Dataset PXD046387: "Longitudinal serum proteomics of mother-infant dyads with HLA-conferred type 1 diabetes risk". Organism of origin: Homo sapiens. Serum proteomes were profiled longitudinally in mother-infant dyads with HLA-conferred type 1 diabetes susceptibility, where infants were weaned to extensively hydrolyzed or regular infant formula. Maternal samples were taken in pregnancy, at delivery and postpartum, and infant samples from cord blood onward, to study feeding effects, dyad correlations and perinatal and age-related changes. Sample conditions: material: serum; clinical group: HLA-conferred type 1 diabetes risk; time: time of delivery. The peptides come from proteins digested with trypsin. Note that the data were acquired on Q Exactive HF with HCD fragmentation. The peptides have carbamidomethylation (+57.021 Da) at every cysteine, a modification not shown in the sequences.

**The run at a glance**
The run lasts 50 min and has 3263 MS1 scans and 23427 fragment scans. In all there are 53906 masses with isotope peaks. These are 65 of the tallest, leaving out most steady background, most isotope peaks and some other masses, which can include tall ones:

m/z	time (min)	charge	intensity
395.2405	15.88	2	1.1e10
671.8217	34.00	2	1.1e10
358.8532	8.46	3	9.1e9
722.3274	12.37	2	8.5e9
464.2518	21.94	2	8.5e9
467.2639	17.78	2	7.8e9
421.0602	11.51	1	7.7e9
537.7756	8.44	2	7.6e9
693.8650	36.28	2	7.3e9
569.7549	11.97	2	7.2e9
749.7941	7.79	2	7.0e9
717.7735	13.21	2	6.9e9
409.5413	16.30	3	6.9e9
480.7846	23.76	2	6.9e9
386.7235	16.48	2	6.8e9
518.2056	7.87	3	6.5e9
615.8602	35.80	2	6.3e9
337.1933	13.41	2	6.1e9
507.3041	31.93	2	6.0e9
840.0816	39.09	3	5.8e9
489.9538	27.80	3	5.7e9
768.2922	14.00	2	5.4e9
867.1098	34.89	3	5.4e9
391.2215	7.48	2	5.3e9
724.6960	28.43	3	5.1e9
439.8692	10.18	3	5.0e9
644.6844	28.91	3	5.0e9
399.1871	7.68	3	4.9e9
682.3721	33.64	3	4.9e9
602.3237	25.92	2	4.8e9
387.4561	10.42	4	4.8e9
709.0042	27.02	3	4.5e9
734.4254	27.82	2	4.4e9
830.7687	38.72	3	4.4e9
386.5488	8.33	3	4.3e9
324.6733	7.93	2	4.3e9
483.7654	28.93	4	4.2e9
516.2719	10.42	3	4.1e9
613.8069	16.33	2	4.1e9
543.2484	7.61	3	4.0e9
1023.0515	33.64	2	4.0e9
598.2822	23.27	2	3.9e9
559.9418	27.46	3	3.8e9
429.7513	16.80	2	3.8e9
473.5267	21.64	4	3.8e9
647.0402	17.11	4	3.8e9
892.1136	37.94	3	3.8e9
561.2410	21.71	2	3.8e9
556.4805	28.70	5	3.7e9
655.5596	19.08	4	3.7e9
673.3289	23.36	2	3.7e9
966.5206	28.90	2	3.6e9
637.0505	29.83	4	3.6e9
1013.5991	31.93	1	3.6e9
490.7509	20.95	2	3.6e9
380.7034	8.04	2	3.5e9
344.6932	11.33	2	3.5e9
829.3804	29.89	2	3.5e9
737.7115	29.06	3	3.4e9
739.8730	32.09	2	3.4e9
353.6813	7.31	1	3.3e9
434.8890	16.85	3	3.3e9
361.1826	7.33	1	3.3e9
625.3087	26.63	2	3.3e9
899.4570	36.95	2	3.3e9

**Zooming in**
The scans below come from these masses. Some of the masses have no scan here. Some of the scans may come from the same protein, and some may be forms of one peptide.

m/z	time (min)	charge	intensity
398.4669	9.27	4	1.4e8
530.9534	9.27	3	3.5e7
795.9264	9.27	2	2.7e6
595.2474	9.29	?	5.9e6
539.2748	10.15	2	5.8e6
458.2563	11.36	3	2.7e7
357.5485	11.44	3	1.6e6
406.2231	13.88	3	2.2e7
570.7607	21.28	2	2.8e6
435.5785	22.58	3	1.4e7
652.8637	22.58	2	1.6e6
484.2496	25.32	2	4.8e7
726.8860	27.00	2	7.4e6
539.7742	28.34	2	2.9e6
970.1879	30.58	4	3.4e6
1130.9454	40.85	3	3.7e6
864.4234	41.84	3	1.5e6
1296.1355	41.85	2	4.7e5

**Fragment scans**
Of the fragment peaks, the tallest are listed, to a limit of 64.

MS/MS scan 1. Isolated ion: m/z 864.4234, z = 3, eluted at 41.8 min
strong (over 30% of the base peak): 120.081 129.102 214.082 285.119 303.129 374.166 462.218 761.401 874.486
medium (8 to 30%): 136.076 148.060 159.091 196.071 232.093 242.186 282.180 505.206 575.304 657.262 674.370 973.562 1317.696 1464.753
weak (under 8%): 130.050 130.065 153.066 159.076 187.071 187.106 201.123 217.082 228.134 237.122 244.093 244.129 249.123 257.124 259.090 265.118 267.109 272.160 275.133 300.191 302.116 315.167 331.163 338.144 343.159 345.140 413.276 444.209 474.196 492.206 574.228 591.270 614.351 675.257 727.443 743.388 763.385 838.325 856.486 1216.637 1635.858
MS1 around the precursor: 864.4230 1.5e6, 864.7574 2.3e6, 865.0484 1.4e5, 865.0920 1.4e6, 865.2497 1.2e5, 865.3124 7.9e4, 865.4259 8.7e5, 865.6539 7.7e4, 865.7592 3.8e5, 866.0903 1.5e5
Match: (carb)-STAAMSTYTGIFTDQVLSVLKGEE (prob. 90%)
Protein: Apolipoprotein C-II (APOC2, P02655)
Identified fragments: 120.081: Imm-F, 130.050: y1-H2O, 136.076: Imm-Y, 148.060: y1, 159.076: internal TG, 187.071: internal GE, 187.106: internal SV, 201.123: internal LS, 214.082: b2-H2O, 217.082: internal TD, 228.134: internal QV, 232.093: b2, 237.122: internal TY-CO, 242.186: internal LK, 244.093: internal DQ, 244.129: internal TAA, 249.123: internal FT, 259.090: y2-H2O, 265.118: internal TY, 272.160: internal TGI, 275.133: a3, 282.180: internal VLS-H2O, 285.119: b3-H2O, 300.191: internal VLS, 303.129: b3, 315.167: internal KGE, 343.159: internal DQV, 345.140: internal TDQ, 374.166: b4, 413.276: internal LSVL, 444.209: y4-H2O, 462.218: y4, 492.206: internal FTDQ, 505.206: b5, 574.228: b6-H2O, 575.304: y5, 674.370: y6, 743.388: y7-H2O, 761.401: y7, 874.486: y8, 973.562: y9, 1216.637: y11, 1317.696: y12, 1464.753: y13

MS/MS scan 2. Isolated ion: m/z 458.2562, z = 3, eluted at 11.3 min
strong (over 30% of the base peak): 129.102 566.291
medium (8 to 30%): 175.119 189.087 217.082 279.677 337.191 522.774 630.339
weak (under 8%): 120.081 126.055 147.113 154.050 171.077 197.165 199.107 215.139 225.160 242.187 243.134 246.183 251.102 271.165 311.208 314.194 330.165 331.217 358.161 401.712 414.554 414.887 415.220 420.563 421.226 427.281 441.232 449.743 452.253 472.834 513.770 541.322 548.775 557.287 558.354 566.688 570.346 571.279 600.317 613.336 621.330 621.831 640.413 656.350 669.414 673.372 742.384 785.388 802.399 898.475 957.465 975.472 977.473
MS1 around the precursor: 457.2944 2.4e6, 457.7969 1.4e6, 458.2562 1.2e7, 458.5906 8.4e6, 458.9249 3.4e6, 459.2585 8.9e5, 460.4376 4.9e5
Match: LKSELEDNIRR (prob. 99%)
Protein: Apolipoprotein L1 (APOL1, O14791)
Identified fragments: 175.119: y1, 189.087: internal SE-CO, 215.139: internal EL-CO, 217.082: internal SE, 225.160: b2-NH3, 242.187: b2, 243.134: internal EL, 271.165: y4-NH3^2, 279.677: y4^2, 311.208: b3-H2O, 314.194: y2-NH3, 330.165: internal SEL, 331.217: y2, 337.191: y5^2, 358.161: internal LED, 401.712: y6^2, 420.563: y10^3, 427.281: y3-NH3, 441.232: b4-NH3, 449.743: y7-NH3^2, 452.253: prec-H2O^3, 513.770: y8-H2O^2, 522.774: y8^2, 541.322: y4-NH3, 557.287: y9-H2O^2, 566.291: y9^2, 621.330: y10-H2O^2, 621.831: y10-NH3^2, 630.339: y10^2, 656.350: y5-NH3, 673.372: y5, 785.388: y6-NH3, 898.475: y7-NH3

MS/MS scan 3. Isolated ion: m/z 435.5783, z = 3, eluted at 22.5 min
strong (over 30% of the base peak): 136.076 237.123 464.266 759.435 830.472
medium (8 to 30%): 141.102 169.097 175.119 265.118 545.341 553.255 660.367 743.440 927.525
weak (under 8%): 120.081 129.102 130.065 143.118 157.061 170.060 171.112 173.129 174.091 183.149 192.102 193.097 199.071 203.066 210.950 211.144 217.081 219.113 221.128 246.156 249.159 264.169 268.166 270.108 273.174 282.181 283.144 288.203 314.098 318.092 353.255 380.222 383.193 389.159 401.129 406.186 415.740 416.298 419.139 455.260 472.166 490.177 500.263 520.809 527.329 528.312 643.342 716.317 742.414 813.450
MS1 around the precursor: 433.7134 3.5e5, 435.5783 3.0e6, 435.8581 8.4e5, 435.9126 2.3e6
Match: TYLPAVDEKLR (prob. 99%)
Protein: Apolipoprotein C-II (APOC2, P02655)
Identified fragments: 136.076: Imm-Y, 141.102: internal PA-CO, 143.118: internal AV-CO, 169.097: internal PA, 171.112: internal AV, 175.119: y1, 183.149: internal LP-CO, 211.144: internal LP, 237.123: a2, 264.169: y4-H2O^2, 265.118: b2, 268.166: internal PAV, 273.174: y4^2, 282.181: internal LPA, 288.203: y2, 380.222: y6^2, 383.193: internal PAVD, 415.740: y7^2, 416.298: y3, 455.260: y8-H2O^2, 464.266: y8^2, 500.263: b9-H2O^2, 520.809: y9^2, 527.329: y4-H2O, 528.312: y4-NH3, 545.341: y4, 643.342: y5-NH3, 660.367: y5, 742.414: y6-NH3, 759.435: y6, 813.450: y7-NH3, 830.472: y7, 927.525: y8

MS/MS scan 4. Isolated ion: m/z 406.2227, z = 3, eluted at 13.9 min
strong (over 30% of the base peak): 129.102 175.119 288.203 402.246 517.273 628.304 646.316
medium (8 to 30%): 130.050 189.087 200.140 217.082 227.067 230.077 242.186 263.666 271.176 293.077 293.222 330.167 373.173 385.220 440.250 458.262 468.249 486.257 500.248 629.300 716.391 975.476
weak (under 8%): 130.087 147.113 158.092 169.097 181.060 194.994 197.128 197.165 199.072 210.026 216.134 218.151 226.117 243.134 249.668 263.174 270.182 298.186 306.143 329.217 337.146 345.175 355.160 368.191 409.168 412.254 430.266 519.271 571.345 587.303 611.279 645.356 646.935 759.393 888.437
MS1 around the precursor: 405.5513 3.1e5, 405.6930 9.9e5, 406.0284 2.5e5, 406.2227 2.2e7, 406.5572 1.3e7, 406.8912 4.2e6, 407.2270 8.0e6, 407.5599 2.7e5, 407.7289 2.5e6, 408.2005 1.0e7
Relative to scan 2, the neutral mass is about 156.10 Da lighter. Recurring here: that scan's b2 and y1. Shifted by that mass: scan 2's y5 to 517.273 (y4 here).
Match: LKSELEDNIR (prob. 99%)
Protein: Apolipoprotein L1 (APOL1, O14791)
Identified fragments: 158.092: y1-NH3, 175.119: y1, 189.087: internal SE-CO, 199.072: internal SE-H2O, 216.134: internal KS, 217.082: internal SE, 230.077: internal DN, 242.186: b2, 243.134: internal EL, 271.176: y2-NH3, 288.203: y2, 329.217: b3, 330.167: internal SEL, 345.175: internal KSE, 385.220: y3-NH3, 402.246: y3, 430.266: a4, 440.250: b4-H2O, 458.262: b4, 500.248: y4-NH3, 517.273: y4, 571.345: b5, 628.304: y5-H2O, 646.316: y5, 759.393: y6, 888.437: y7, 975.476: y8

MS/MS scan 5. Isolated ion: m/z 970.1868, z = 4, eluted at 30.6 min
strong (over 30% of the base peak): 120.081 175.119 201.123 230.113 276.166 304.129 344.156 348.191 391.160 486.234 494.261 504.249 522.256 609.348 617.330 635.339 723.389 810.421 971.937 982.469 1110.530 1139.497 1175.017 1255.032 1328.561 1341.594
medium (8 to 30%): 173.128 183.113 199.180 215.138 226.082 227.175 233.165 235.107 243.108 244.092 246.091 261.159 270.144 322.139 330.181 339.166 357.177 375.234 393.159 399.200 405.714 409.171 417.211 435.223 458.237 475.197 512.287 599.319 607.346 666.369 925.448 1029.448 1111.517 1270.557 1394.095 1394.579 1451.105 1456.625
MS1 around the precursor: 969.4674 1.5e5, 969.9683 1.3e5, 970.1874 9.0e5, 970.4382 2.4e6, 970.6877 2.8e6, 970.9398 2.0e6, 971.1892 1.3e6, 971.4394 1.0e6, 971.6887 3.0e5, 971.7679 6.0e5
Match: LSSSFIITQNMFCAGYDTKQEDACQGDSGGPHVTR (prob. 99%)
Protein: Coagulation factor X (F10, P00742)
Identified fragments: 120.081: Imm-F, 173.128: a2, 175.119: y1, 183.113: b2-H2O, 199.180: internal II-CO, 201.123: b2, 215.138: internal IT, 227.175: internal II, 230.113: internal TQ, 233.165: internal FI-CO, 235.107: internal SF, 243.108: internal QN, 246.091: internal NM, 261.159: internal FI, 270.144: b3-H2O, 276.166: y2, 304.129: internal SSF-H2O, 322.139: internal SSF, 330.181: internal SFI-H2O, 344.156: internal TQN, 348.191: internal SFI, 357.177: b4-H2O, 375.234: y3, 393.159: internal NMF, 405.714: y8^2, 409.171: internal SSSF, 435.223: internal SSFI, 475.197: internal TQNM, 494.261: a5, 504.249: b5-H2O, 522.256: b5, 607.346: a6, 609.348: y5, 617.330: b6-H2O, 635.339: b6, 666.369: y6, 723.389: y7, 810.421: y8, 925.448: y9, 971.937: y18^2, 982.469: y10, 1029.448: y19^2, 1110.530: y11, 1139.497: y21^2, 1175.017: y22^2, 1255.032: y23^2, 1270.557: y12, 1328.561: y24^2, 1341.594: y13, 1451.105: y26^2, 1456.625: y14

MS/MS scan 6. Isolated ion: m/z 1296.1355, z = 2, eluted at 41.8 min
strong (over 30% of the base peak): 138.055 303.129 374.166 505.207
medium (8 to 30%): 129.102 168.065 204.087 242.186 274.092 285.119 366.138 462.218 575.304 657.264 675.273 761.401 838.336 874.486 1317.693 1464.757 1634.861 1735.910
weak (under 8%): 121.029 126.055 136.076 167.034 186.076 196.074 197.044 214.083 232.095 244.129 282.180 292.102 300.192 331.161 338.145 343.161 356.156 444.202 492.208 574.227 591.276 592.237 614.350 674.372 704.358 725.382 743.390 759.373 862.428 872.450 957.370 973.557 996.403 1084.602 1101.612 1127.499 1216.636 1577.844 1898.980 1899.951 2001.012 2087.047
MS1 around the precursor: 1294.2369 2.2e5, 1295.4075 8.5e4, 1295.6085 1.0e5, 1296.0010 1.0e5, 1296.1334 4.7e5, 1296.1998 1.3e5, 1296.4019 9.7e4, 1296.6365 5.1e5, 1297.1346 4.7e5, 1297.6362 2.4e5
The same neutral mass as scan 1, in a different charge state and at about the same time. The peaks in common include that scan's y5, y6, y7, y8, y9, y11, y12 and y13.
Match: (carb)-STAAMSTYTGIFTDQVLSVLKGEE (prob. 90%)
Protein: Apolipoprotein C-II (APOC2, P02655)
Identified fragments: 136.076: Imm-Y, 214.083: b2-H2O, 232.095: b2, 242.186: internal LK, 244.129: internal TAA, 282.180: internal VLS-H2O, 285.119: b3-H2O, 300.192: internal VLS, 303.129: b3, 343.161: internal DQV, 356.156: b4-H2O, 374.166: b4, 462.218: y4, 492.208: internal FTDQ, 505.207: b5, 574.227: b6-H2O, 575.304: y5, 592.237: b6, 674.372: y6, 675.273: b7-H2O, 743.390: y7-H2O, 761.401: y7, 838.336: b8-H2O, 874.486: y8, 973.557: y9, 996.403: b10-H2O, 1101.612: y10, 1127.499: b11, 1216.636: y11, 1317.693: y12, 1464.757: y13, 1577.844: y14, 1634.861: y15, 1735.910: y16, 1898.980: y17, 2087.047: y19

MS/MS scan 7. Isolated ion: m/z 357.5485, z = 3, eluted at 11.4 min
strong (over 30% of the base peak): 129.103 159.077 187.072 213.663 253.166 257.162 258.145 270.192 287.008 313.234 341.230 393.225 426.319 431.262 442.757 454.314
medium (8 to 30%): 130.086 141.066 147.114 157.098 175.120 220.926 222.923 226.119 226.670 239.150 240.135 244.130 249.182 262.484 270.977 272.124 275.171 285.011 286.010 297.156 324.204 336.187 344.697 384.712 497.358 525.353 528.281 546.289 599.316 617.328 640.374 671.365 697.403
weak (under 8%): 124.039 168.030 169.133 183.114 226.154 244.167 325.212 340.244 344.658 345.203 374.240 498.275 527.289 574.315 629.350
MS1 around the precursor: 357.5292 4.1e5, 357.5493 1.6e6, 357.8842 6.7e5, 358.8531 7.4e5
Match: LRALADGVQK (prob. 99%)
Protein: Apolipoprotein L1 (APOL1, O14791)
Identified fragments: 129.103: y1-H2O, 130.086: y1-NH3, 147.114: y1, 253.166: b2-NH3, 257.162: y2-H2O, 258.145: y2-NH3, 270.192: b2, 272.124: internal DGV, 275.171: y2, 313.234: a3, 324.204: b3-NH3, 341.230: b3, 374.240: y3, 426.319: a4, 431.262: y4, 454.314: b4, 497.358: a5, 525.353: b5, 528.281: y5-H2O, 546.289: y5, 599.316: y6-H2O, 617.328: y6, 640.374: b6, 697.403: b7

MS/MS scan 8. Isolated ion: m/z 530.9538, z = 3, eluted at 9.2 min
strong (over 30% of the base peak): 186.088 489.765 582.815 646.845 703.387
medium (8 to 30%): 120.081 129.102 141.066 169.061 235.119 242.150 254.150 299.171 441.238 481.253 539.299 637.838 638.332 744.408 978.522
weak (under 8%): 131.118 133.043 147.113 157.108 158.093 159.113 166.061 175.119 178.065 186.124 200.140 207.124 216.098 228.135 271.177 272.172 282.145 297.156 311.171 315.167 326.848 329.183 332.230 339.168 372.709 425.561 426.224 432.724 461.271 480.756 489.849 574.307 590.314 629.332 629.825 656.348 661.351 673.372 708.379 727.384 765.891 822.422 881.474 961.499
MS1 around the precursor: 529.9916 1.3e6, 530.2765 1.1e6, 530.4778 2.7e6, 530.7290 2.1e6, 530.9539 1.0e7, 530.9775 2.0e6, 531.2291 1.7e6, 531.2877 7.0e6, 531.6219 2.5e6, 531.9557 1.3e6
Match: ANLQSVPHASASRPR (prob. 99%)
Protein: Apolipoprotein L1 (APOL1, O14791)
Identified fragments: 157.108: y1-H2O, 158.093: a2, 169.061: b2-NH3, 175.119: y1, 186.088: b2, 200.140: internal NL-CO, 207.124: internal PH-CO, 216.098: internal QS, 228.135: internal NL, 235.119: internal PH, 242.150: internal LQ, 271.177: a3, 272.172: y2, 282.145: b3-NH3, 297.156: internal QSV-H2O, 299.171: b3, 311.171: internal LQS-H2O, 315.167: internal QSV, 329.183: internal LQS, 372.709: y7^2, 432.724: y8-NH3^2, 441.238: y8^2, 480.756: y9-H2O^2, 481.253: y9-NH3^2, 489.765: y9^2, 539.299: y10^2, 574.307: y11-NH3^2, 582.815: y11^2, 637.838: y12-H2O^2, 638.332: y12-NH3^2, 646.845: y12^2, 656.348: y6-NH3, 673.372: y6, 703.387: y13^2, 727.384: y7-NH3, 744.408: y7, 881.474: y8, 961.499: y9-NH3, 978.522: y9

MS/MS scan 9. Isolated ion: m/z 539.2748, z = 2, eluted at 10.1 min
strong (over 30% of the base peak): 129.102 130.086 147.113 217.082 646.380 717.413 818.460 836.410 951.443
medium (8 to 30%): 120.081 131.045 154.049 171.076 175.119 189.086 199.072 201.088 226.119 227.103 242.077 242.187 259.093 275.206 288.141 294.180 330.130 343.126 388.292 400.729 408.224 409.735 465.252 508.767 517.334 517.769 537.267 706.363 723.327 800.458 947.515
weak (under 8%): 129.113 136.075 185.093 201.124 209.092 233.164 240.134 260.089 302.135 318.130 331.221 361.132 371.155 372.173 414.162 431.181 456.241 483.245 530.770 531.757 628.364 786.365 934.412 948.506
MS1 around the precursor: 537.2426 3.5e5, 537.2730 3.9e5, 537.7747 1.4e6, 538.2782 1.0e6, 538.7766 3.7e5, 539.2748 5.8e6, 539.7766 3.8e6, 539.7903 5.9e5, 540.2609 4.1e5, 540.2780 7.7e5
Match: (carb)-SETAEELKK (prob. 90%)
Protein: Apolipoprotein L1 (APOL1, O14791)
Identified fragments: 129.102: y1-H2O, 130.086: y1-NH3, 131.045: b1, 147.113: y1, 201.088: internal AE, 242.077: b2-H2O, 242.187: internal LK, 259.093: internal EE, 260.089: b2, 275.206: y2, 302.135: internal ETA, 330.130: internal AEE, 343.126: b3-H2O, 361.132: b3, 388.292: y3, 400.729: y7-H2O^2, 409.735: y7^2, 414.162: b4-H2O, 431.181: internal ETAE, 465.252: y8-H2O^2, 517.334: y4, 628.364: y5-H2O, 646.380: y5, 717.413: y6, 800.458: y7-H2O, 818.460: y7, 947.515: y8

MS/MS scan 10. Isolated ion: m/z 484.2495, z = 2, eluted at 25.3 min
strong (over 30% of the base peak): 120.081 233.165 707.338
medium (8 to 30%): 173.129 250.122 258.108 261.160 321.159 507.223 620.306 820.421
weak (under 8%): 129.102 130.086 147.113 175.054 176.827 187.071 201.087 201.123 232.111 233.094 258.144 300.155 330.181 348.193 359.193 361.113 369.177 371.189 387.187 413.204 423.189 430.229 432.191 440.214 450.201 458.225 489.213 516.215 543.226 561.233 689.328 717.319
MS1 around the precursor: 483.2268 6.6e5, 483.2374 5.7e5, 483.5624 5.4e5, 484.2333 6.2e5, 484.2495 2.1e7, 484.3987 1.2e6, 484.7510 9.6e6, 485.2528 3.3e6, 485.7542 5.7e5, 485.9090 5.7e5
Match: FIMDSLNK (prob. 95%)
Protein: Intraflagellar transport protein 81 homolog (IFT81, Q8WYA0)
Identified fragments: 120.081: Imm-F, 129.102: y1-H2O, 130.086: y1-NH3, 147.113: y1, 173.129: internal SL-CO, 201.123: internal SL, 233.165: a2, 261.160: b2, 489.213: b4-H2O, 507.223: b4, 689.328: b6-H2O, 707.338: b6, 820.421: y7

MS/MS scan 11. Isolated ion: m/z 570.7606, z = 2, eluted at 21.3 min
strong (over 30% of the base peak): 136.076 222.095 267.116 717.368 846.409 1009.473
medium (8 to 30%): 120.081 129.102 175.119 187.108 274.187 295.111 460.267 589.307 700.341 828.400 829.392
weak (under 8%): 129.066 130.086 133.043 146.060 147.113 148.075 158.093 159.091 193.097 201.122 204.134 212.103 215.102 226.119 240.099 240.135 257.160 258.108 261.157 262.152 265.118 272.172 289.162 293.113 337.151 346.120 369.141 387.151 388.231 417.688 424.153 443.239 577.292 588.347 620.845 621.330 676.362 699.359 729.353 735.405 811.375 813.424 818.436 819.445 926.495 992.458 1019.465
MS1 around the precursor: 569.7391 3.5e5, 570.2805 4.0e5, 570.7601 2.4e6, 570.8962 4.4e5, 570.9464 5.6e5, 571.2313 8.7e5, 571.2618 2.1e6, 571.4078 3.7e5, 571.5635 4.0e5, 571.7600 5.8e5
Match: MYEQEWVR (prob. 99%)
Protein: Coagulation factor V (F5, P12259)
Identified fragments: 136.076: Imm-Y, 158.093: y1-NH3, 159.091: Imm-W, 175.119: y1, 240.099: internal EQ-H2O, 257.160: y2-NH3, 258.108: internal EQ, 265.118: internal YE-CO, 267.116: a2, 274.187: y2, 293.113: internal YE, 295.111: b2, 369.141: internal EQE-H2O, 387.151: internal EQE, 424.153: b3, 443.239: y3-NH3, 460.267: y3, 589.307: y4, 699.359: y5-H2O, 700.341: y5-NH3, 717.368: y5, 828.400: y6-H2O, 846.409: y6, 1009.473: y7

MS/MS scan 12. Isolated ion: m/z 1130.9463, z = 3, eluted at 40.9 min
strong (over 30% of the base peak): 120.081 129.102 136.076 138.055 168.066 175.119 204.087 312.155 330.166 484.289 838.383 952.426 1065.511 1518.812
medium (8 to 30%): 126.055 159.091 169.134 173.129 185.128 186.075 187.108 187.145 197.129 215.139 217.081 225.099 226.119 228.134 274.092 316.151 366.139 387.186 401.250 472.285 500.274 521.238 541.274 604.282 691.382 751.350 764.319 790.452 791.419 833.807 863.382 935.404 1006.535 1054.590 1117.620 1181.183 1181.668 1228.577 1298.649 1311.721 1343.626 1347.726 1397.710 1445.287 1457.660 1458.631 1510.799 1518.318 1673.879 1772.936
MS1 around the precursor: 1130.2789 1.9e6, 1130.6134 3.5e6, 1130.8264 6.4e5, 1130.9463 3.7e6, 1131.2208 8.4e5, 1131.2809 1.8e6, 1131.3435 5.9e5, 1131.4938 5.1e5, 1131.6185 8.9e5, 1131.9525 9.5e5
Match: LTDVAPVSFFLVLDVVYLVYESKHLHEGAK selected as M+2 (prob. 90%)
Protein: Apolipoprotein L1 (APOL1, O14791)
Identified fragments: 120.081: Imm-F, 129.102: y1-H2O, 136.076: Imm-Y, 187.145: a2, 197.129: b2-H2O, 215.139: b2, 312.155: b3-H2O, 316.151: internal TDV, 330.166: b3, 387.186: y4-NH3, 500.274: b5, 541.274: y5, 691.382: internal PVSFFL, 791.419: y7, 1006.535: y9, 1298.649: y11, 1397.710: y12, 1445.287: y25^2, 1510.799: y13, 1673.879: y14, 1772.936: y15

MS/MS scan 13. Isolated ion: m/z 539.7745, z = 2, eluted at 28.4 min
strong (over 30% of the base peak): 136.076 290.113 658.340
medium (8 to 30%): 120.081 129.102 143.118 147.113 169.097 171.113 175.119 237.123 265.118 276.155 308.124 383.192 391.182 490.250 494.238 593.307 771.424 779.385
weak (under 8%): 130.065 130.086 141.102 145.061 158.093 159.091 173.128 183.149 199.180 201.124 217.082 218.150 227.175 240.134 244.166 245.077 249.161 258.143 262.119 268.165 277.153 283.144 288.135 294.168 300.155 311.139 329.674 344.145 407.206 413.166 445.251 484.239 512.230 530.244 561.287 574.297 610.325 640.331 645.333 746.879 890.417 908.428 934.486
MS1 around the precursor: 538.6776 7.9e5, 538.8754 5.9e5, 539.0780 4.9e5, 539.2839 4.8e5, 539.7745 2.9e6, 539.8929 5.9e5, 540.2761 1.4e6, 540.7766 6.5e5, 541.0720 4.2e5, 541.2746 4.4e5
Match: (carb)-TYLPAVDEK (prob. 90%)
Protein: Apolipoprotein C-II (APOC2, P02655)
Identified fragments: 129.102: y1-H2O, 130.086: y1-NH3, 136.076: Imm-Y, 141.102: internal PA-CO, 143.118: internal AV-CO, 145.061: b1, 147.113: y1, 169.097: internal PA, 171.113: internal AV, 217.082: internal DE-CO, 245.077: internal DE, 249.161: internal YL-CO, 258.143: y2-H2O, 268.165: internal PAV, 276.155: y2, 277.153: internal YL, 290.113: b2-H2O, 308.124: b2, 329.674: y6^2, 344.145: internal VDE, 383.192: internal PAVD, 391.182: y3, 490.250: y4, 561.287: y5, 640.331: y6-H2O, 658.340: y6, 771.424: y7, 934.486: y8

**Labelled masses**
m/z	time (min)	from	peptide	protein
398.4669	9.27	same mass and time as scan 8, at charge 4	ANLQSVPHASASRPR	APOL1
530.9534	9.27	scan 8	ANLQSVPHASASRPR	APOL1
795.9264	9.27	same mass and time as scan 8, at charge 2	ANLQSVPHASASRPR	APOL1
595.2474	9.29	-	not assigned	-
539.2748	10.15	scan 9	(carb)-SETAEELKK	APOL1
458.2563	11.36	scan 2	LKSELEDNIRR	APOL1
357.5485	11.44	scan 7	LRALADGVQK	APOL1
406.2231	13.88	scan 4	LKSELEDNIR	APOL1
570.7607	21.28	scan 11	MYEQEWVR	F5
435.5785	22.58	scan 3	TYLPAVDEKLR	APOC2
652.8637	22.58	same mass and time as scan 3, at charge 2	TYLPAVDEKLR	APOC2
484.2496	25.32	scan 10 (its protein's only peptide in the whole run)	FIMDSLNK	IFT81 (rests on one peptide)
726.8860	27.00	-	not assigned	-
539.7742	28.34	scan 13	(carb)-TYLPAVDEK	APOC2
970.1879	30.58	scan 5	LSSSFIITQNMFCAGYDTKQEDACQGDSGGPHVTR	F10
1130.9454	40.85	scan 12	LTDVAPVSFFLVLDVVYLVYESKHLHEGAK selected as M+2	APOL1
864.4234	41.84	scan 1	(carb)-STAAMSTYTGIFTDQVLSVLKGEE	APOC2
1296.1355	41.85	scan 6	(carb)-STAAMSTYTGIFTDQVLSVLKGEE	APOC2

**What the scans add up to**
- Scans 1, 3, 6 and 13: 3 peptides of Apolipoprotein C-II (APOC2, P02655). These scans cover residues 62-72 and 78-101 of its 101 residues.
- Scans 2, 4, 7, 8, 9 and 12: 6 peptides of Apolipoprotein L1 (APOL1, O14791). These scans cover residues 147-167, 291-305 and 335-373 of its 398 residues.